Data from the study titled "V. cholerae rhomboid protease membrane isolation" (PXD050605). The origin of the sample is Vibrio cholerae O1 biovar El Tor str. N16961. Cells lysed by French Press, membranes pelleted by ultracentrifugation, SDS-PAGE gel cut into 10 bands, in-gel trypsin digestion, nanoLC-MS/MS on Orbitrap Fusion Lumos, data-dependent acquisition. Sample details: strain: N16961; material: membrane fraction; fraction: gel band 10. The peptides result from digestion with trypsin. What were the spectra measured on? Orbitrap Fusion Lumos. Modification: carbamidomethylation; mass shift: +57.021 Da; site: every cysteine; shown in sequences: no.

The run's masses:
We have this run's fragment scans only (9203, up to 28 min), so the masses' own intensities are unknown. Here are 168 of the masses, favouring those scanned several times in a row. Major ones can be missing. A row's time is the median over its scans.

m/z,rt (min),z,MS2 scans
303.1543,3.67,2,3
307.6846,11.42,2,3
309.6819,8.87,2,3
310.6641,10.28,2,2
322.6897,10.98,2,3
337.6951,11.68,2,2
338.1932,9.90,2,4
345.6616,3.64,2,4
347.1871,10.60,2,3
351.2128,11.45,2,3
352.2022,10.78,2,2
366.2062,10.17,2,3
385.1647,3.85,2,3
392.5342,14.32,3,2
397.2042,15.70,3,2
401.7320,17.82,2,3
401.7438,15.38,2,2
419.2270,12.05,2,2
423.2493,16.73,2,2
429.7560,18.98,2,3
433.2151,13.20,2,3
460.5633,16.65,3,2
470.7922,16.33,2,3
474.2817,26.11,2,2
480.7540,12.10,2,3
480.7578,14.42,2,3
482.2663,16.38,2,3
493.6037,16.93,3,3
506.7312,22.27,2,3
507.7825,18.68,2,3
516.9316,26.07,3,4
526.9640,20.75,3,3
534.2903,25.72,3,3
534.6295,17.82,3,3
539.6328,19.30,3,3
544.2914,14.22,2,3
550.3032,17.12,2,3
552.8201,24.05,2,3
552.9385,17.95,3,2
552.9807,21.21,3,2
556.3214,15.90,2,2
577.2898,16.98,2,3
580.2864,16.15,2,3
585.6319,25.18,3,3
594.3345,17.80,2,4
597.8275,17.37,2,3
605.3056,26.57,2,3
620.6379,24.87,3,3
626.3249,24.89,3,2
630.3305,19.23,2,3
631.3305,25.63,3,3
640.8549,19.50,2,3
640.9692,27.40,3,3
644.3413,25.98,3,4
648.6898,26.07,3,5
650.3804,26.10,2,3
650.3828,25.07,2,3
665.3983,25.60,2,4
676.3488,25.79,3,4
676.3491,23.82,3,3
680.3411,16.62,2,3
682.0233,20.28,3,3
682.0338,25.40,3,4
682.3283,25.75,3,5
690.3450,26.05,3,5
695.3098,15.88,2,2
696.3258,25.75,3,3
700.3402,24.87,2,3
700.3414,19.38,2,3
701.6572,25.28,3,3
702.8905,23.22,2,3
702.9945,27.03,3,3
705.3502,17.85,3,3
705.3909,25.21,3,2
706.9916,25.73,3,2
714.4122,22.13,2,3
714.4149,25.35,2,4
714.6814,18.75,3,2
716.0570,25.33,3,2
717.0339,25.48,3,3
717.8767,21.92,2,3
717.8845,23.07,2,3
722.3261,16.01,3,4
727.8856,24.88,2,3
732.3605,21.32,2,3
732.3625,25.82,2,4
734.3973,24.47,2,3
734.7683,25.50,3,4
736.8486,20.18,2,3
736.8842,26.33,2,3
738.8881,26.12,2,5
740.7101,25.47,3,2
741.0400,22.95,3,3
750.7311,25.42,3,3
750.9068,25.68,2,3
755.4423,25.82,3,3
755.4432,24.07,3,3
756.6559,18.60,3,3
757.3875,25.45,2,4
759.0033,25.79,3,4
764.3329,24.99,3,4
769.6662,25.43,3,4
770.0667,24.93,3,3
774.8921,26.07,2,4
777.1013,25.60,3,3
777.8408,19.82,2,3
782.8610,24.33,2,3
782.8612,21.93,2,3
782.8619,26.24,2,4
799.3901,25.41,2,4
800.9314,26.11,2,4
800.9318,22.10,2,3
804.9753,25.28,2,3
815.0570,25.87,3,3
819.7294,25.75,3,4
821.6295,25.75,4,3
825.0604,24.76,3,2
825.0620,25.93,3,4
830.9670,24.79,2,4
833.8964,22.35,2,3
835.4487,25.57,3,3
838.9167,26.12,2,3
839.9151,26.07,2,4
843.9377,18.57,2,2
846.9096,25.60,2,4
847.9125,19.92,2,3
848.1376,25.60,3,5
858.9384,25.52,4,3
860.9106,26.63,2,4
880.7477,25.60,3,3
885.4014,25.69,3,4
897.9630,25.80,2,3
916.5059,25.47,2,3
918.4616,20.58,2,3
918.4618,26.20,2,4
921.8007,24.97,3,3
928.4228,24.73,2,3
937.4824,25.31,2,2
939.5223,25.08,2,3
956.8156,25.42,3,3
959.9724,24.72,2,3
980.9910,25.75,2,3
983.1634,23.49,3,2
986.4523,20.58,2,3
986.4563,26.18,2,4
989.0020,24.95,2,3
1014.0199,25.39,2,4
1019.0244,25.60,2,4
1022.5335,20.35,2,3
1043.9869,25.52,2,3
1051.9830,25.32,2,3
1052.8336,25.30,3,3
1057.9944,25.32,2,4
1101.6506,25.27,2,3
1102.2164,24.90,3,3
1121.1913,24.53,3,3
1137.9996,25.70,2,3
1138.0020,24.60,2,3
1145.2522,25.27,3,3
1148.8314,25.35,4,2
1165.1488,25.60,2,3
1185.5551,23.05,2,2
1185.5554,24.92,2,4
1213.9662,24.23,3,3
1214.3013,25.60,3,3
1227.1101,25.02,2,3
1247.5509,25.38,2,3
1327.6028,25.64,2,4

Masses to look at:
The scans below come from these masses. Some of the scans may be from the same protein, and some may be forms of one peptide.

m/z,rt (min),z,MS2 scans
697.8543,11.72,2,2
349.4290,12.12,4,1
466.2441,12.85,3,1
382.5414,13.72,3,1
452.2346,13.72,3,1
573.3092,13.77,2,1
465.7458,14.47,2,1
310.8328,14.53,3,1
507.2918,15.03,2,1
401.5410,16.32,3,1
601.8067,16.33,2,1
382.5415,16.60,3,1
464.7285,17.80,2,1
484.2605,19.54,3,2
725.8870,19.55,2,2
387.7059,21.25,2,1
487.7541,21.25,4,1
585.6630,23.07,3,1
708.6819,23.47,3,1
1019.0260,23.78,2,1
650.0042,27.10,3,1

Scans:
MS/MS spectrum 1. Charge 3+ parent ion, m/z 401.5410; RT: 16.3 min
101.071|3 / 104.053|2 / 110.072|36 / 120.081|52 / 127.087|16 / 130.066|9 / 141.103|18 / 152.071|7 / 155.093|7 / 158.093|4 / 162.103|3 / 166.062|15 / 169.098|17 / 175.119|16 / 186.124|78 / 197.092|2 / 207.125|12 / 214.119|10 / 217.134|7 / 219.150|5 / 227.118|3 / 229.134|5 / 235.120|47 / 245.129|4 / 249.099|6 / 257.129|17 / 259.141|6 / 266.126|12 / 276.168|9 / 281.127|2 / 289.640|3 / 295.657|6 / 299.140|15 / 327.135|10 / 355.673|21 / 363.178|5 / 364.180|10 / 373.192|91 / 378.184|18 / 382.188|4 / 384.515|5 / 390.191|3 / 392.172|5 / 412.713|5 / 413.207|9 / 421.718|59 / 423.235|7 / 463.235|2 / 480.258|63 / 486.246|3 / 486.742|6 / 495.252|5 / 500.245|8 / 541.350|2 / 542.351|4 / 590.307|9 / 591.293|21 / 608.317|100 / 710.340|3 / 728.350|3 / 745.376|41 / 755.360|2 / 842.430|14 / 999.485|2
Sequences that fit:
1. NVFPHQGFTR, probability 99%
Protein: DUF3634 domain-containing protein (VC_1480, Q9KS03)
Peak identities:
- 175.119: y1
- 276.168: y2
- 423.235: y3
- 480.258: y4
- 608.317: y5
- 745.376: y6
- 373.192: y6++
- 842.430: y7
- 421.718: y7++
- 495.252: y8++
- 214.119: b2
- 158.093: y1-NH3
- 259.141: y2-NH3
- 463.235: y4-NH3
- 590.307: y5-H2O
- 591.293: y5-NH3
- 295.657: y5-H2O++
- 728.350: y6-NH3
- 412.713: y7-H2O++
- 413.207: y7-NH3++
- 486.246: y8-H2O++
- 486.742: y8-NH3++
- 197.092: b2-NH3
- 289.640: b5-NH3++
- 186.124: a2
- 207.125: internal-PH-CO
- 217.134: internal-FP-CO
- 235.120: internal-PH
- 245.129: internal-FP
- 266.126: internal-HQ
- 363.178: internal-PHQ
- 382.188: internal-FPH
- 101.071: imm(Q)
- 110.072: imm(H)
- 120.081: imm(F)

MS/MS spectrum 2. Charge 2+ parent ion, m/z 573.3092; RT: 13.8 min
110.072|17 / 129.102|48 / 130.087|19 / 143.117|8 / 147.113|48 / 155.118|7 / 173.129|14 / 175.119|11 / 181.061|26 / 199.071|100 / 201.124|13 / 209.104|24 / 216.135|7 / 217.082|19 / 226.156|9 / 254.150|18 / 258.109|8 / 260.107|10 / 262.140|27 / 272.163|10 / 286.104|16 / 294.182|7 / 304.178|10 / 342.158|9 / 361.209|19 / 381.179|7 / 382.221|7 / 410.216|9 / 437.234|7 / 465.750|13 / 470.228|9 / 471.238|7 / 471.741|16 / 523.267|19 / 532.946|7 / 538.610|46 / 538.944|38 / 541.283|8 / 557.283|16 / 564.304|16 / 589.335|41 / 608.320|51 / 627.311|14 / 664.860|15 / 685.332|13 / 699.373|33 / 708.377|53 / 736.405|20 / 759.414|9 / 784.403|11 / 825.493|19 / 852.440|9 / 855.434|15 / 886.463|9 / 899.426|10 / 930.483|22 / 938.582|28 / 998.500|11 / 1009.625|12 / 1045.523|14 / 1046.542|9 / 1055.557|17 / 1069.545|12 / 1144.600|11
Sequences that fit:
1. SKGHFPPTFK, probability 99%
Protein: DUF3634 domain-containing protein (VC_1480, Q9KS03)
Peak identities:
- 147.113: y1
- 294.182: y2
- 589.335: y5
- 736.405: y6
- 437.234: y7++
- 930.483: y8
- 465.750: y8++
- 216.135: b2
- 410.216: b4
- 557.283: b5
- 852.440: b8
- 129.102: y1-H2O
- 130.087: y1-NH3
- 382.221: a4
- 564.304: p-H2O++
- 342.158: internal-GHF
- 110.072: imm(H)

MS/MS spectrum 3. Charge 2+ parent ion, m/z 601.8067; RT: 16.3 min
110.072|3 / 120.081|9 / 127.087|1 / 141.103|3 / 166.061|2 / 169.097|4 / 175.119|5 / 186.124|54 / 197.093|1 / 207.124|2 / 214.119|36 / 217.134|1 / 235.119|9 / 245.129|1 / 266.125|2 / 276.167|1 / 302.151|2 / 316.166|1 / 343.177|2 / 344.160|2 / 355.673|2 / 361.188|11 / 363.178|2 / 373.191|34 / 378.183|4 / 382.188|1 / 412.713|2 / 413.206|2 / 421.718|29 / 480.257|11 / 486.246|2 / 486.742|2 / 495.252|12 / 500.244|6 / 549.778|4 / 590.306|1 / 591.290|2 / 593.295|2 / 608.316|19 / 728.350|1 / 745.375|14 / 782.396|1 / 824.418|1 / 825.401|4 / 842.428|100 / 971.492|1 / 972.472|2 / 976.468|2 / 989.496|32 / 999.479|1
Same neutral mass as scan 1, at another charge and at about the same time. Recurring here: scan 1's y2, y4, y5, y6, y6++, y7, y7++ and y8++.
Sequences that fit:
1. NVFPHQGFTR, probability 99%
Protein: DUF3634 domain-containing protein (VC_1480, Q9KS03)
Peak identities:
- 175.119: y1
- 276.167: y2
- 480.257: y4
- 608.316: y5
- 745.375: y6
- 373.191: y6++
- 842.428: y7
- 421.718: y7++
- 989.496: y8
- 495.252: y8++
- 214.119: b2
- 361.188: b3
- 590.306: y5-H2O
- 591.290: y5-NH3
- 728.350: y6-NH3
- 824.418: y7-H2O
- 825.401: y7-NH3
- 412.713: y7-H2O++
- 413.206: y7-NH3++
- 971.492: y8-H2O
- 972.472: y8-NH3
- 486.246: y8-H2O++
- 486.742: y8-NH3++
- 197.093: b2-NH3
- 343.177: b3-H2O
- 344.160: b3-NH3
- 186.124: a2
- 593.295: p-NH3++
- 207.124: internal-PH-CO
- 217.134: internal-FP-CO
- 235.119: internal-PH
- 245.129: internal-FP
- 266.125: internal-HQ
- 363.178: internal-PHQ
- 382.188: internal-FPH
- 110.072: imm(H)
- 120.081: imm(F)

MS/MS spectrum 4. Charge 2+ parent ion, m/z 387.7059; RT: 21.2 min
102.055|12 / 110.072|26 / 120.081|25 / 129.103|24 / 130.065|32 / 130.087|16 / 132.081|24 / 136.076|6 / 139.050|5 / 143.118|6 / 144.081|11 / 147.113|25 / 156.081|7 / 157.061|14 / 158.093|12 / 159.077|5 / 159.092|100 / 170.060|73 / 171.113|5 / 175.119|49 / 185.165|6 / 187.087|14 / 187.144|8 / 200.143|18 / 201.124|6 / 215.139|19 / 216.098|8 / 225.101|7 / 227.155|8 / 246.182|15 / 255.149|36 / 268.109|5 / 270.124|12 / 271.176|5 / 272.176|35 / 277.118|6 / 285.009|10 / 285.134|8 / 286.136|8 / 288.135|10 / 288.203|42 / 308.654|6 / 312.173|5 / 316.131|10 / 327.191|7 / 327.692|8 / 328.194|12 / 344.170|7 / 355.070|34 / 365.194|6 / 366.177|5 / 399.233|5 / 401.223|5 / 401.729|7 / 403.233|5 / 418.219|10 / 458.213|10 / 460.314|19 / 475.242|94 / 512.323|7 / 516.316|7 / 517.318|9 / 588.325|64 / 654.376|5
Sequences that fit: none found

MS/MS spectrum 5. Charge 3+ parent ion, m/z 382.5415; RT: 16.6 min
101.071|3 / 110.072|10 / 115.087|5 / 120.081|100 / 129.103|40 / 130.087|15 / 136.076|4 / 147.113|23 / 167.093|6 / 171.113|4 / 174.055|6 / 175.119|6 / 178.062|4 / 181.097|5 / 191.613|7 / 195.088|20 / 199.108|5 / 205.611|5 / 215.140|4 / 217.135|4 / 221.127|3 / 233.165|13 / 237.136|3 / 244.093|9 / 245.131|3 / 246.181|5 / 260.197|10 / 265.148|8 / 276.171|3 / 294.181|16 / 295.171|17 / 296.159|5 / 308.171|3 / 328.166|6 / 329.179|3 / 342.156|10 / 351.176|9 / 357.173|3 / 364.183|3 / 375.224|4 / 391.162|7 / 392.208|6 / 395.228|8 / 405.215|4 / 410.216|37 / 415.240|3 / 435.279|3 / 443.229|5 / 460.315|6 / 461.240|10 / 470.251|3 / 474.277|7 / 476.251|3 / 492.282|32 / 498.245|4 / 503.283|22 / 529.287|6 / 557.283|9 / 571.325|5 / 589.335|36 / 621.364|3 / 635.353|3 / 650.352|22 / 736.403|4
The same neutral mass as scan 2, in a different charge state, but 3 min later. Recurring here: scan 2's b4, b5, y1, y2, y5 and y6.
Sequences that fit:
1. SKGHFPPTFK, probability 99%
Protein: DUF3634 domain-containing protein (VC_1480, Q9KS03)
Peak identities:
- 147.113: y1
- 294.181: y2
- 395.228: y3
- 492.282: y4
- 589.335: y5
- 295.171: y5++
- 736.403: y6
- 410.216: b4
- 205.611: b4++
- 557.283: b5
- 129.103: y1-H2O
- 130.087: y1-NH3
- 276.171: y2-H2O
- 571.325: y5-H2O
- 199.108: b2-NH3
- 392.208: b4-H2O
- 529.287: a5
- 167.093: internal-GH-CO
- 195.088: internal-GH
- 217.135: internal-FP-CO
- 245.131: internal-FP
- 296.159: internal-PPT
- 342.156: internal-GHF
- 443.229: internal-FPPT
- 470.251: internal-KGHF
- 110.072: imm(H)
- 120.081: imm(F)

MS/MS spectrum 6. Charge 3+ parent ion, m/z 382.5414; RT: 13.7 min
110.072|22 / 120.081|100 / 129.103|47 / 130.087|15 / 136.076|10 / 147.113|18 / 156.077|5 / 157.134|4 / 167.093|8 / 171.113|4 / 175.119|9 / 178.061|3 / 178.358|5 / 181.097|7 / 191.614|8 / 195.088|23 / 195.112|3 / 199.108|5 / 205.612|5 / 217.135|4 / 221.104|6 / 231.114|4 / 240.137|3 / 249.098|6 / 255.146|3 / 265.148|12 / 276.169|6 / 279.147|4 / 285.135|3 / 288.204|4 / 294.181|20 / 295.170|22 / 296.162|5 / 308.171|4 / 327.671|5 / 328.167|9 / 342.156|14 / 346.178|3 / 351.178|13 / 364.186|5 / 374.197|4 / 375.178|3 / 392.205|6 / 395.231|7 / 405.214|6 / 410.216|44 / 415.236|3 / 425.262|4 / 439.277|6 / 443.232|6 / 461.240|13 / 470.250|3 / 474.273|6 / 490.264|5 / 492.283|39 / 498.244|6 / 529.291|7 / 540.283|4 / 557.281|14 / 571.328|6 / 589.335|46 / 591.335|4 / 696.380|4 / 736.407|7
Same precursor as scan 5, but 3 min earlier. Recurring here: that scan's b5, y1, y2, y3, y4, y5, y5++ and y6.
Sequences that fit:
1. SKGHFPPTFK, probability 99%
Protein: DUF3634 domain-containing protein (VC_1480, Q9KS03)
Peak identities:
- 147.113: y1
- 294.181: y2
- 395.231: y3
- 492.283: y4
- 589.335: y5
- 295.170: y5++
- 736.407: y6
- 410.216: b4
- 205.612: b4++
- 557.281: b5
- 279.147: b5++
- 327.671: b6++
- 129.103: y1-H2O
- 130.087: y1-NH3
- 276.169: y2-H2O
- 474.273: y4-H2O
- 571.328: y5-H2O
- 199.108: b2-NH3
- 255.146: b3-H2O
- 392.205: b4-H2O
- 529.291: a5
- 167.093: internal-GH-CO
- 195.088: internal-GH
- 195.112: internal-PP
- 285.135: internal-HF
- 296.162: internal-PPT
- 328.167: internal-PTF-H2O
- 342.156: internal-GHF
- 346.178: internal-PTF
- 443.232: internal-FPPT
- 470.250: internal-KGHF
- 110.072: imm(H)
- 120.081: imm(F)

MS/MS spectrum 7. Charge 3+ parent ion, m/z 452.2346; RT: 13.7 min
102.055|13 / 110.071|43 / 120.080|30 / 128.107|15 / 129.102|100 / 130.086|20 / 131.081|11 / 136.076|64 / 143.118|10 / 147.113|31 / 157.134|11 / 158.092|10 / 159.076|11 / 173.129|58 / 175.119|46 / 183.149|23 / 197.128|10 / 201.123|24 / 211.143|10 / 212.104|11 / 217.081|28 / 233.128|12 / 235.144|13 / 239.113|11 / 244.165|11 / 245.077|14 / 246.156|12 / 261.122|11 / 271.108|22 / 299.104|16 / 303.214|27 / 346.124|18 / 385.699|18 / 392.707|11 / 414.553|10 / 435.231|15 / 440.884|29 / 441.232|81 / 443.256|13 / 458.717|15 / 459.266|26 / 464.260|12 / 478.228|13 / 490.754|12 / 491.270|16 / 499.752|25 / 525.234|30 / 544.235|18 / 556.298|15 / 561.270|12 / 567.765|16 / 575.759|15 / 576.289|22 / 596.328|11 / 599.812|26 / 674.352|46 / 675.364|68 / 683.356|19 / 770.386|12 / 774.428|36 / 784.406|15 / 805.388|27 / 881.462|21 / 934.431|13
Sequences that fit:
1. NPYVPTSHANVR, probability 99%
Protein: Oxygen-dependent coproporphyrinogen-III oxidase (hemF, Q9KVT4)
Peak identities:
- 175.119: y1
- 459.266: y4
- 596.328: y5
- 683.356: y6
- 784.406: y7
- 392.707: y7++
- 881.462: y8
- 441.232: y8++
- 212.104: b2
- 158.092: y1-NH3
- 110.071: imm(H)
- 136.076: imm(Y)

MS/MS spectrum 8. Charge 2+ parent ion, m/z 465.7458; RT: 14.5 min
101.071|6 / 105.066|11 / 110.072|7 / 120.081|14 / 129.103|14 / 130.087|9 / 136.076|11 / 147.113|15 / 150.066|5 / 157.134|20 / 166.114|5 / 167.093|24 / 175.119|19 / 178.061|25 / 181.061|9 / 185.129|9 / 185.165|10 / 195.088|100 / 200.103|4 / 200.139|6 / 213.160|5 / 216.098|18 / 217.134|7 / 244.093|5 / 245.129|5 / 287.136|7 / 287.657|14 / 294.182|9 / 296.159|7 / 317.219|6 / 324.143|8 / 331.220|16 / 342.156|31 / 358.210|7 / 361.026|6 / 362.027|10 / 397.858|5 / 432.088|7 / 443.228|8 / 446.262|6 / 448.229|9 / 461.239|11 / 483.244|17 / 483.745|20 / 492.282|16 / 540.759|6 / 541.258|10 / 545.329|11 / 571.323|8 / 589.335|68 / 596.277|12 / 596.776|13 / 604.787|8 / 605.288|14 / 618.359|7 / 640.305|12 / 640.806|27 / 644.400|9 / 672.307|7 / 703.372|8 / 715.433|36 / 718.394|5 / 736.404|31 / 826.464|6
Against scan 6, this peptide measures about 215.13 Da lighter. Shared peaks include that scan's y1, y2, y4, y5 and y6. Moved by the same mass: scan 6's b4 to 195.088 (b2 here), b5 to 342.156 (b3 here).
Sequences that fit:
1. GHFPPTFK, probability 99%
Protein: DUF3634 domain-containing protein (VC_1480, Q9KS03)
Peak identities:
- 147.113: y1
- 294.182: y2
- 492.282: y4
- 589.335: y5
- 736.404: y6
- 195.088: b2
- 342.156: b3
- 129.103: y1-H2O
- 130.087: y1-NH3
- 571.323: y5-H2O
- 718.394: y6-H2O
- 324.143: b3-H2O
- 167.093: a2
- 296.159: internal-PPT
- 443.228: internal-FPPT
- 110.072: imm(H)
- 120.081: imm(F)

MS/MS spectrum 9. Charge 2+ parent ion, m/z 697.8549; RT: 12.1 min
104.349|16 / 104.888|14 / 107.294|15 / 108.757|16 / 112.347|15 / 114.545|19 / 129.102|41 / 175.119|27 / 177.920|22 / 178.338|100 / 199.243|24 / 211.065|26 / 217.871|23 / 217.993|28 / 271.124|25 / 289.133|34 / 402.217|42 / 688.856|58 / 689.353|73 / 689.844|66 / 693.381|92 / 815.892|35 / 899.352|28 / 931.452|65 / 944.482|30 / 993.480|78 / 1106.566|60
Sequences that fit:
1. CKIDNAPGVHGAR, probability 90%
Protein: Small ribosomal subunit protein uS4 (rpsD, Q9KP07)
Peak identities:
- 175.119: y1
- 693.381: y7
- 993.480: y10
- 1106.566: y11
- 289.133: b2
- 402.217: b3
- 271.124: b2-H2O

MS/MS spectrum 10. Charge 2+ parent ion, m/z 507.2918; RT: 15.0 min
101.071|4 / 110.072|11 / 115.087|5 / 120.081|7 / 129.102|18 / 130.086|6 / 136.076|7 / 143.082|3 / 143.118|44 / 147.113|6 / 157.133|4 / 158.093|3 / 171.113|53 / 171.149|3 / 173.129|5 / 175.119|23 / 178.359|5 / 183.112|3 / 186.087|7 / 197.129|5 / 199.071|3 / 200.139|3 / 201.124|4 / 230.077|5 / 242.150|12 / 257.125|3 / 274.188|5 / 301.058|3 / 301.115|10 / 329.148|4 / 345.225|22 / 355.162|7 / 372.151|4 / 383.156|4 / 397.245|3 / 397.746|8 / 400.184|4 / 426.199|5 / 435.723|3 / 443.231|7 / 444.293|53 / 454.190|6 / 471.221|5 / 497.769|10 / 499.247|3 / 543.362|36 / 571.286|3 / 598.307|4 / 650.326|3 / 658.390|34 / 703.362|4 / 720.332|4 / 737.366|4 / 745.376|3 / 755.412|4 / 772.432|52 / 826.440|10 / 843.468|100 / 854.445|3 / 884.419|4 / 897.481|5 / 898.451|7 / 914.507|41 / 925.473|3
Sequences that fit:
1. VAANDVVAVR, probability 99%
Protein: Small ribosomal subunit protein uS4 (rpsD, Q9KP07)
Peak identities:
- 175.119: y1
- 274.188: y2
- 345.225: y3
- 444.293: y4
- 543.362: y5
- 658.390: y6
- 772.432: y7
- 843.468: y8
- 914.507: y9
- 171.113: b2
- 242.150: b3
- 471.221: b5
- 158.093: y1-NH3
- 755.412: y7-NH3
- 826.440: y8-NH3
- 897.481: y9-NH3
- 454.190: b5-NH3
- 143.118: a2
- 115.087: internal-AA-CO
- 143.082: internal-AA
- 186.087: internal-AN
- 230.077: internal-ND
- 257.125: internal-AAN
- 301.115: internal-AND
- 329.148: internal-NDV
- 372.151: internal-AAND
- 400.184: internal-ANDV

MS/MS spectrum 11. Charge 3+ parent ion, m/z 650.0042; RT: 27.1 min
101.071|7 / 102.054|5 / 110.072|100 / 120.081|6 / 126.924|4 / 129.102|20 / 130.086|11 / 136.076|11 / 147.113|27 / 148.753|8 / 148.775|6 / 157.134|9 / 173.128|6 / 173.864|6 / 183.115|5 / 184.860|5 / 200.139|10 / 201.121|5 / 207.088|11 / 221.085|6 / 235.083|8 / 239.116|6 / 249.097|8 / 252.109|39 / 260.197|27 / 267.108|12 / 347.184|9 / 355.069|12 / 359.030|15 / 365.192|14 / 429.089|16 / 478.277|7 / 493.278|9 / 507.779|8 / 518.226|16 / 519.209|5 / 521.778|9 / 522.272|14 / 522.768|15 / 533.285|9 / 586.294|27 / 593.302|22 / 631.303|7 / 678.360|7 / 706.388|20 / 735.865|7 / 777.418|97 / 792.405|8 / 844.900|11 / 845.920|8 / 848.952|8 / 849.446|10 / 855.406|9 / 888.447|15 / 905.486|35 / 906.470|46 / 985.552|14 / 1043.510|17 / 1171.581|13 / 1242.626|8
Sequences that fit:
1. HNLIDIAQHEPFSGEIK, probability 99%
Protein: DUF3634 domain-containing protein (VC_1480, Q9KS03)
Peak identities:
- 147.113: y1
- 260.197: y2
- 533.285: y5
- 906.470: y8
- 1043.510: y9
- 522.272: y9++
- 1242.626: y11
- 678.360: y12++
- 735.865: y13++
- 792.405: y14++
- 848.952: y15++
- 252.109: b2
- 365.192: b3
- 478.277: b4
- 593.302: b5
- 706.388: b6
- 777.418: b7
- 905.486: b8
- 521.778: b9++
- 1171.581: b10
- 586.294: b10++
- 844.900: b15++
- 129.102: y1-H2O
- 130.086: y1-NH3
- 235.083: b2-NH3
- 347.184: b3-H2O
- 888.447: b8-NH3
- 239.116: internal-HE-CO
- 249.097: internal-HE-H2O
- 267.108: internal-HE
- 518.226: internal-PFSGE
- 101.071: imm(Q)
- 102.054: imm(E)
- 110.072: imm(H)
- 120.081: imm(F)
- 849.446: y15++ 13C

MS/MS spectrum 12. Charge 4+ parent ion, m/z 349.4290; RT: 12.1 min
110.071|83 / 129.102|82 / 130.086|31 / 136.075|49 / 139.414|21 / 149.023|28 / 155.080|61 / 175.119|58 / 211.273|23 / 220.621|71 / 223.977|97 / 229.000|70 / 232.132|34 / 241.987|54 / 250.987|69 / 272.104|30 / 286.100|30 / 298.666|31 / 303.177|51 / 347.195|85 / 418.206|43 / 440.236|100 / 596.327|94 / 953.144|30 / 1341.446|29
Sequences that fit:
1. CKIDNAPGVHGAR, probability 90%
Protein: Small ribosomal subunit protein uS4 (rpsD, Q9KP07)
Peak identities:
- 175.119: y1
- 303.177: y3
- 440.236: y4
- 220.621: y4++
- 596.327: y6
- 298.666: y6++
- 347.195: y7++
- 272.104: b2-NH3
- 155.080: internal-PG
- 110.071: imm(H)

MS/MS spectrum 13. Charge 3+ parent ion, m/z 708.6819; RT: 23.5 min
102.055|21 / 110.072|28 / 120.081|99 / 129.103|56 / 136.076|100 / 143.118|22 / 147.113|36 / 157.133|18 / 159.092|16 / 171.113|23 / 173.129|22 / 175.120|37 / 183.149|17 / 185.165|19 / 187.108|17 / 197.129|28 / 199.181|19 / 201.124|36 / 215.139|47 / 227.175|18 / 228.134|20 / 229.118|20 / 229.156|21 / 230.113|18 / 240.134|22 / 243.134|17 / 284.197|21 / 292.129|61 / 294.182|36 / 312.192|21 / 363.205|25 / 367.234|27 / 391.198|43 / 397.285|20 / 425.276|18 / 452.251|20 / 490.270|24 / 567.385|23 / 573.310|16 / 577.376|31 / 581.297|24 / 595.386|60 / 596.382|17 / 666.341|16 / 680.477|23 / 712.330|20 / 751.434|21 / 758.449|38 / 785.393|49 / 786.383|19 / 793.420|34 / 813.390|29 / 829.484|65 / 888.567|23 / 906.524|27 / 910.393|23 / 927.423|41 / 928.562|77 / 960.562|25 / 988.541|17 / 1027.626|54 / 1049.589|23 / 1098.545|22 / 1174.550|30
Sequences that fit:
1. EKPTWIEVDVNTMEGTFK, probability 90%
Protein: Small ribosomal subunit protein uS4 (rpsD, Q9KP07)
Peak identities:
- 147.113: y1
- 294.182: y2
- 452.251: y4
- 581.297: y5
- 712.330: y6
- 813.390: y7
- 927.423: y8
- 1098.545: b9
- 129.103: y1-H2O
- 910.393: y8-NH3
- 240.134: b2-H2O
- 102.055: a1
- 120.081: imm(F)
- 159.092: imm(W)

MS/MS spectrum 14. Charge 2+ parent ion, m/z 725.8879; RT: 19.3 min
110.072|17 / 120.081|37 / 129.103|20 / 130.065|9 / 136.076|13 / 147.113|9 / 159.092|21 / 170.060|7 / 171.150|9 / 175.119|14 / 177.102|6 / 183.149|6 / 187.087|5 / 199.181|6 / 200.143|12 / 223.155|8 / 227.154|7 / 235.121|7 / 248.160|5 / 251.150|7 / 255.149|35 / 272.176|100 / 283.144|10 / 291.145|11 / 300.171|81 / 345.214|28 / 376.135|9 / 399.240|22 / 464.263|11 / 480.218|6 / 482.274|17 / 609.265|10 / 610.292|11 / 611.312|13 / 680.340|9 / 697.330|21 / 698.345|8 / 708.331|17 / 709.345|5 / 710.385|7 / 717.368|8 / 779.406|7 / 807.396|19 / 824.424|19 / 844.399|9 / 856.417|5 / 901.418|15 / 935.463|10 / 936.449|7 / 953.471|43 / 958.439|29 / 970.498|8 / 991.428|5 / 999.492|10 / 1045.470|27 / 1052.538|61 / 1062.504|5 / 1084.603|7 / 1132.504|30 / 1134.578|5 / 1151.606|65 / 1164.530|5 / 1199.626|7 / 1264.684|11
Sequences that fit:
1. WLVVENVEHPTK, probability 99%
Protein: Transcription termination/antitermination protein NusA (nusA, Q9KU81)
Peak identities:
- 147.113: y1
- 248.160: y2
- 345.214: y3
- 482.274: y4
- 611.312: y5
- 710.385: y6
- 824.424: y7
- 953.471: y8
- 1052.538: y9
- 1151.606: y10
- 1264.684: y11
- 300.171: b2
- 399.240: b3
- 129.103: y1-H2O
- 464.263: y4-H2O
- 807.396: y7-NH3
- 935.463: y8-H2O
- 936.449: y8-NH3
- 1134.578: y10-NH3
- 272.176: a2
- 717.368: p-NH3++
- 235.121: internal-HP
- 480.218: internal-NVEH
- 110.072: imm(H)
- 159.092: imm(W)

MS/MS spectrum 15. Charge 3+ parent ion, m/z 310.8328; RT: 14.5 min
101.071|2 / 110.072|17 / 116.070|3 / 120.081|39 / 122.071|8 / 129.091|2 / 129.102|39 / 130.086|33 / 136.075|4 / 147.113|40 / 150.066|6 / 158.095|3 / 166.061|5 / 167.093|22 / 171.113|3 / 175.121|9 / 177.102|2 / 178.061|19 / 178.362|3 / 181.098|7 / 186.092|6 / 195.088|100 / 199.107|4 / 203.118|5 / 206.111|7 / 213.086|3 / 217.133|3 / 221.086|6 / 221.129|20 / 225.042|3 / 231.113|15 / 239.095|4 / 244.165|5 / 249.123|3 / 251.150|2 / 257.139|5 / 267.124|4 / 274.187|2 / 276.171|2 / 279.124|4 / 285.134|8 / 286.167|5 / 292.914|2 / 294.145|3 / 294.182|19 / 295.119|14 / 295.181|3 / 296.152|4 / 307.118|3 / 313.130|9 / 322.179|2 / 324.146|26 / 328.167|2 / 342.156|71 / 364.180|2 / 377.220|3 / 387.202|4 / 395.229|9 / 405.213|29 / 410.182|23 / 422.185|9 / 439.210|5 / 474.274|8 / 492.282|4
The same neutral mass as scan 8, at another charge and at about the same time. Recurring here: that scan's b2, b3, y1, y2 and y4.
Sequences that fit:
1. GHFPPTFK, probability 99%
Protein: DUF3634 domain-containing protein (VC_1480, Q9KS03)
Peak identities:
- 147.113: y1
- 294.182: y2
- 395.229: y3
- 492.282: y4
- 195.088: b2
- 342.156: b3
- 439.210: b4
- 129.102: y1-H2O
- 130.086: y1-NH3
- 276.171: y2-H2O
- 377.220: y3-H2O
- 474.274: y4-H2O
- 286.167: y5-H2O++
- 324.146: b3-H2O
- 167.093: a2
- 171.113: internal-PT-CO
- 181.098: internal-PT-H2O
- 199.107: internal-PT
- 221.129: internal-TF-CO
- 231.113: internal-TF-H2O
- 249.123: internal-TF
- 257.139: internal-HF-CO
- 285.134: internal-HF
- 110.072: imm(H)
- 120.081: imm(F)

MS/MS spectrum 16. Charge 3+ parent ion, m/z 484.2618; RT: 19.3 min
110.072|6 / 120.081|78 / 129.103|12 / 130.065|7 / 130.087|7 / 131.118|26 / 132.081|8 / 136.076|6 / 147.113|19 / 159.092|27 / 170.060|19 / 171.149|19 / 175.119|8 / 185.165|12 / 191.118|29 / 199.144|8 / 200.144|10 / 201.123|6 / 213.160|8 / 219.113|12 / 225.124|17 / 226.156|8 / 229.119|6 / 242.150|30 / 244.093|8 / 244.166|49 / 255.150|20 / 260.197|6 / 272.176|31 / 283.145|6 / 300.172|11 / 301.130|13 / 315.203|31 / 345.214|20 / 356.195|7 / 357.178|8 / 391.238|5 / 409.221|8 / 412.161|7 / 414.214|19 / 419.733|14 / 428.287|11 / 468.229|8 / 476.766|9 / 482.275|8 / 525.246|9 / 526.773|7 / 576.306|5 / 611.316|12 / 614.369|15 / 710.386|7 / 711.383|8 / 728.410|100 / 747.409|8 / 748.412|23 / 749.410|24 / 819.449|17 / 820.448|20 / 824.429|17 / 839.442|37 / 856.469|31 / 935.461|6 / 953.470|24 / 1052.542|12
The same neutral mass as scan 14, at another charge and at about the same time. The peaks in common include that scan's y1, y3, y4, y5, y6, y7, y8 and y9.
Sequences that fit:
1. WLVVENVEHPTK, probability 95%
2. WLVVENVEHTPK, probability 5%
Protein: Transcription termination/antitermination protein NusA (nusA, Q9KU81)
Peak identities under the best match:
- 147.113: y1
- 345.214: y3
- 482.275: y4
- 611.316: y5
- 710.386: y6
- 824.429: y7
- 953.470: y8
- 1052.542: y9
- 526.773: y9++
- 576.306: y10++
- 300.172: b2
- 129.103: y1-H2O
- 130.087: y1-NH3
- 935.461: y8-H2O
- 468.229: y8-H2O++
- 272.176: a2
- 110.072: imm(H)
- 159.092: imm(W)

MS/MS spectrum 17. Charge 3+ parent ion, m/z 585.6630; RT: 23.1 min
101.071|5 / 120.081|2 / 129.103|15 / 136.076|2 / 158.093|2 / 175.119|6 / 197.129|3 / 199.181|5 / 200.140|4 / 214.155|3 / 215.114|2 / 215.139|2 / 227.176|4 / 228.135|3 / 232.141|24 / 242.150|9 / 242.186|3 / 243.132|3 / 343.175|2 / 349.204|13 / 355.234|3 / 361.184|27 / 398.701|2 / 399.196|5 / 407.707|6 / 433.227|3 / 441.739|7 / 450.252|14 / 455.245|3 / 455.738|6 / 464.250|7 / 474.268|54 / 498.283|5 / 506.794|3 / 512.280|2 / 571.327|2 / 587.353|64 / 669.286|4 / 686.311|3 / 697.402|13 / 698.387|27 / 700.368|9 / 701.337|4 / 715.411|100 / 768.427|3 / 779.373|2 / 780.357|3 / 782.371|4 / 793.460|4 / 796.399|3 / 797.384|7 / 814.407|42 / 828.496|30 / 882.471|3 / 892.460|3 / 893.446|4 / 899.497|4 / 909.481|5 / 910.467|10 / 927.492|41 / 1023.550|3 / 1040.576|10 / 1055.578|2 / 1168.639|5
Sequences that fit:
1. LKGNTGENLLQLLEGR, probability 95%
Protein: Small ribosomal subunit protein uS4 (rpsD, Q9KP07)
Peak identities:
- 175.119: y1
- 232.141: y2
- 361.184: y3
- 474.268: y4
- 587.353: y5
- 715.411: y6
- 828.496: y7
- 242.186: b2
- 571.327: b6
- 700.368: b7
- 814.407: b8
- 407.707: b8++
- 927.492: b9
- 464.250: b9++
- 1040.576: b10
- 1168.639: b11
- 158.093: y1-NH3
- 215.114: y2-NH3
- 343.175: y3-H2O
- 697.402: y6-H2O
- 698.387: y6-NH3
- 349.204: y6-H2O++
- 796.399: b8-H2O
- 797.384: b8-NH3
- 398.701: b8-H2O++
- 399.196: b8-NH3++
- 909.481: b9-H2O
- 910.467: b9-NH3
- 455.245: b9-H2O++
- 455.738: b9-NH3++
- 1023.550: b10-NH3
- 512.280: b10-NH3++
- 899.497: a9
- 199.181: internal-LL-CO
- 200.140: internal-NL-CO
- 214.155: internal-LQ-CO
- 227.176: internal-LL
- 228.135: internal-NL
- 242.150: internal-LQ
- 355.234: internal-LLQ
- 101.071: imm(Q)

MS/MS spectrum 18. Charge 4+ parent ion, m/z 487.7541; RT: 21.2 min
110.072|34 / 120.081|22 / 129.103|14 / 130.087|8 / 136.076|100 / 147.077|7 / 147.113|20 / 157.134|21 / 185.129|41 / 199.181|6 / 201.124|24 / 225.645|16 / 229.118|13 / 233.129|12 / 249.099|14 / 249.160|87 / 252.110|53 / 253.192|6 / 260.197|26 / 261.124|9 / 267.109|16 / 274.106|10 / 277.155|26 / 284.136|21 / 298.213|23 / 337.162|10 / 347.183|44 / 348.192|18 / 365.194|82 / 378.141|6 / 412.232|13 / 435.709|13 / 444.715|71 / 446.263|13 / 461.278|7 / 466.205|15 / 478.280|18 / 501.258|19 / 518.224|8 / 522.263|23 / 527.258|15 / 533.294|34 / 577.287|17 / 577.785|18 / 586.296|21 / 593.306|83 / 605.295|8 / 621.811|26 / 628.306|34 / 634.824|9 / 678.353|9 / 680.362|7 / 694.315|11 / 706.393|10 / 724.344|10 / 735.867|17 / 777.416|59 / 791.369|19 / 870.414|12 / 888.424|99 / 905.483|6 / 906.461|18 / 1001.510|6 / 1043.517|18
The same neutral mass as scan 11, at another charge, but 6 min earlier. Recurring here: that scan's y1, y2, y5, y8, y9, y9++, y12++ and y13++.
Sequences that fit:
1. HNLIDIAQHEPFSGEIK, probability 99%
Protein: DUF3634 domain-containing protein (VC_1480, Q9KS03)
Peak identities:
- 147.113: y1
- 260.197: y2
- 446.263: y4
- 533.294: y5
- 680.362: y6
- 906.461: y8
- 1043.517: y9
- 522.263: y9++
- 621.811: y11++
- 678.353: y12++
- 735.867: y13++
- 252.110: b2
- 365.194: b3
- 478.280: b4
- 593.306: b5
- 706.393: b6
- 905.483: b8
- 586.296: b10++
- 634.824: b11++
- 129.103: y1-H2O
- 130.087: y1-NH3
- 347.183: b3-H2O
- 577.287: b10-H2O++
- 577.785: b10-NH3++
- 157.134: internal-IA-CO
- 185.129: internal-IA
- 201.124: internal-ID-CO
- 229.118: internal-ID
- 249.099: internal-HE-H2O
- 267.109: internal-HE
- 274.106: internal-SGE
- 337.162: internal-AQH
- 466.205: internal-AQHE
- 518.224: internal-PFSGE
- 110.072: imm(H)
- 120.081: imm(F)
Probably mixed in: YLALLPYTDKHQ, charge 3, m/z 487.93; its peaks: y1 147.077, b2 277.155, y2 284.136, b3 348.192, y3 412.232, b4 461.278, y4 527.258, y5 628.306, y6 791.369, y7 888.424, y8 1001.510

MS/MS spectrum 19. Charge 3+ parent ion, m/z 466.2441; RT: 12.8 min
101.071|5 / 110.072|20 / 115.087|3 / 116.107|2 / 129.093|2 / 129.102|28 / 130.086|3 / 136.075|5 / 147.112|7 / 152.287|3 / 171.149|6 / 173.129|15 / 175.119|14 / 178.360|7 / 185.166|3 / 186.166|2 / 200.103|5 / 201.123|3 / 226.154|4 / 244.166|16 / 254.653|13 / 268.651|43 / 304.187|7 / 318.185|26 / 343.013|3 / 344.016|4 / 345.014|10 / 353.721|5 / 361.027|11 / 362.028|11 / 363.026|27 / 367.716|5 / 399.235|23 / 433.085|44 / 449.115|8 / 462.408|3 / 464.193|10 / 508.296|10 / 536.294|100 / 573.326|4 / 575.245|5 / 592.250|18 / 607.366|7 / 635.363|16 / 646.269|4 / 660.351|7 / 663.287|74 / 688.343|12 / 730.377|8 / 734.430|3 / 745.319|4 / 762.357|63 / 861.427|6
Sequences that fit:
1. RLEHVVAQCER, probability 99%
Protein: GGDEF domain-containing protein (VC_1067, Q9KT38)
Peak identities:
- 175.119: y1
- 464.193: y3
- 592.250: y4
- 663.287: y5
- 762.357: y6
- 861.427: y7
- 399.235: b3
- 536.294: b4
- 268.651: b4++
- 635.363: b5
- 318.185: b5++
- 734.430: b6
- 367.716: b6++
- 508.296: a4
- 607.366: a5
- 200.103: internal-AQ
- 101.071: imm(Q)
- 110.072: imm(H)

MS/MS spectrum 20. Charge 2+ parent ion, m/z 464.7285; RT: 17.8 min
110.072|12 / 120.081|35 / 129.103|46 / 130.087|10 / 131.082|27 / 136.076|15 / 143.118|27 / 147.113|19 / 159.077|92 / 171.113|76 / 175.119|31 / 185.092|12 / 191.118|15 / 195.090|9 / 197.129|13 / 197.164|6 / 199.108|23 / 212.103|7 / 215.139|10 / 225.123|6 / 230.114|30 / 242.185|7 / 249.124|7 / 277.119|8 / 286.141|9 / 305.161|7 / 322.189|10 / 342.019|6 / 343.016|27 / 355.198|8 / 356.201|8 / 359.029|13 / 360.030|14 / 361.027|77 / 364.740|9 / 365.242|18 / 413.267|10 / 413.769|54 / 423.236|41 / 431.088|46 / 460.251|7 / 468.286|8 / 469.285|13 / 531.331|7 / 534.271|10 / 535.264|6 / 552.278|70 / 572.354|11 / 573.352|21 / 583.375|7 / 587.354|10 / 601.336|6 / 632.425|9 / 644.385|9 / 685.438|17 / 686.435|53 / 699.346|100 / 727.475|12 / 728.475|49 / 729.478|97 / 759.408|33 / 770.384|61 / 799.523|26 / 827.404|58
Sequences that fit:
1. TGAFETFR, probability 99%
Protein: Transcription termination/antitermination protein NusA (nusA, Q9KU81)
Peak identities:
- 175.119: y1
- 322.189: y2
- 423.236: y3
- 552.278: y4
- 699.346: y5
- 770.384: y6
- 827.404: y7
- 159.077: b2
- 230.114: b3
- 305.161: y2-NH3
- 534.271: y4-H2O
- 212.103: b3-H2O
- 131.082: a2
- 120.081: imm(F)

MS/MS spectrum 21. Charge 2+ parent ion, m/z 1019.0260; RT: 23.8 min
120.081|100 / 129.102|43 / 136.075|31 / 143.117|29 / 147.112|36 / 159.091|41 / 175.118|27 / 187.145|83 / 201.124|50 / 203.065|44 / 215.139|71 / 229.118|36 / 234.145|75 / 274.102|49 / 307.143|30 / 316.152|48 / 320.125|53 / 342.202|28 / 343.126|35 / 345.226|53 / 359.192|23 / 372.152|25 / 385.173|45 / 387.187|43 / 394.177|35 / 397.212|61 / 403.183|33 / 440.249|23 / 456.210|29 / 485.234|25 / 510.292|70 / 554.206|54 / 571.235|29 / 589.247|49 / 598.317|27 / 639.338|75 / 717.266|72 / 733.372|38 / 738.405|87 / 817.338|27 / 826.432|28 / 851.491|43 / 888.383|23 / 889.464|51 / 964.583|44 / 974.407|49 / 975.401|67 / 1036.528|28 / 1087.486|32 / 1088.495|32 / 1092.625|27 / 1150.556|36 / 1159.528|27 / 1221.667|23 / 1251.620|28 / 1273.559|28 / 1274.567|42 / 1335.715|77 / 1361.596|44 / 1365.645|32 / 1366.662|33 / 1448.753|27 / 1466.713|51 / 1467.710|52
Sequences that fit:
1. SDLSADINEQLIVELYSK, probability 99%
Protein: Small ribosomal subunit protein uS4 (rpsD, Q9KP07)
Peak identities:
- 147.112: y1
- 234.145: y2
- 397.212: y3
- 510.292: y4
- 639.338: y5
- 738.405: y6
- 851.491: y7
- 964.583: y8
- 1092.625: y9
- 1221.667: y10
- 1335.715: y11
- 203.065: b2
- 316.152: b3
- 403.183: b4
- 589.247: b6
- 129.102: y1-H2O
- 385.173: b4-H2O
- 456.210: b5-H2O
- 571.235: b6-H2O
- 274.102: internal-SAD
- 342.202: internal-IVE
- 372.152: internal-NEQ
- 387.187: internal-DLSA
- 485.234: internal-INEQ
- 136.075: imm(Y)

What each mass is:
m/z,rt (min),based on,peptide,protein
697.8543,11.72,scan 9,CKIDNAPGVHGAR,rpsD
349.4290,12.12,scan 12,CKIDNAPGVHGAR,rpsD
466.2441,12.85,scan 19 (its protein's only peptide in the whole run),RLEHVVAQCER,GGDEF domain-containing protein (Q9KT38) (rests on one peptide)
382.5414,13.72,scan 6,SKGHFPPTFK,DUF3634 domain-containing protein (Q9KS03)
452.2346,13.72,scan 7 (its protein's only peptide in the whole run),NPYVPTSHANVR,hemF (rests on one peptide)
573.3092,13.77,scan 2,SKGHFPPTFK,DUF3634 domain-containing protein (Q9KS03)
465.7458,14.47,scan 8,GHFPPTFK,DUF3634 domain-containing protein (Q9KS03)
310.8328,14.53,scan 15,GHFPPTFK,DUF3634 domain-containing protein (Q9KS03)
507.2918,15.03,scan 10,VAANDVVAVR,rpsD
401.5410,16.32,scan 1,NVFPHQGFTR,DUF3634 domain-containing protein (Q9KS03)
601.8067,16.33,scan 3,NVFPHQGFTR,DUF3634 domain-containing protein (Q9KS03)
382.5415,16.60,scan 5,SKGHFPPTFK,DUF3634 domain-containing protein (Q9KS03)
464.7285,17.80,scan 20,TGAFETFR,nusA
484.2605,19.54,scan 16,WLVVENVEHPTK,nusA
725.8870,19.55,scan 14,WLVVENVEHPTK,nusA
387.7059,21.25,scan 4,no label,-
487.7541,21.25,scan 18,HNLIDIAQHEPFSGEIK,DUF3634 domain-containing protein (Q9KS03)
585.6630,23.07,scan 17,LKGNTGENLLQLLEGR,rpsD
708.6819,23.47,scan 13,EKPTWIEVDVNTMEGTFK,rpsD
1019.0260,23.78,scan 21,SDLSADINEQLIVELYSK,rpsD
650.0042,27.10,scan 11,HNLIDIAQHEPFSGEIK,DUF3634 domain-containing protein (Q9KS03)

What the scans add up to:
- Scans 1, 2, 3, 5, 6, 8, 11, 15 and 18: 4 peptides of DUF3634 domain-containing protein (VC_1480, Q9KS03). These scans cover residues 40-66 and 92-101 of its 110 residues.
- Scans 9, 10, 12, 13, 17 and 21: 5 peptides of Small ribosomal subunit protein uS4 (rpsD, Q9KP07). These scans cover residues 32-44, 82-97, 137-146, 166-183 and 189-206 of its 206 residues.
- Scans 14, 16 and 20: 2 peptides of Transcription termination/antitermination protein NusA (nusA, Q9KU81). These scans cover residues 53-60 and 62-73 of its 495 residues.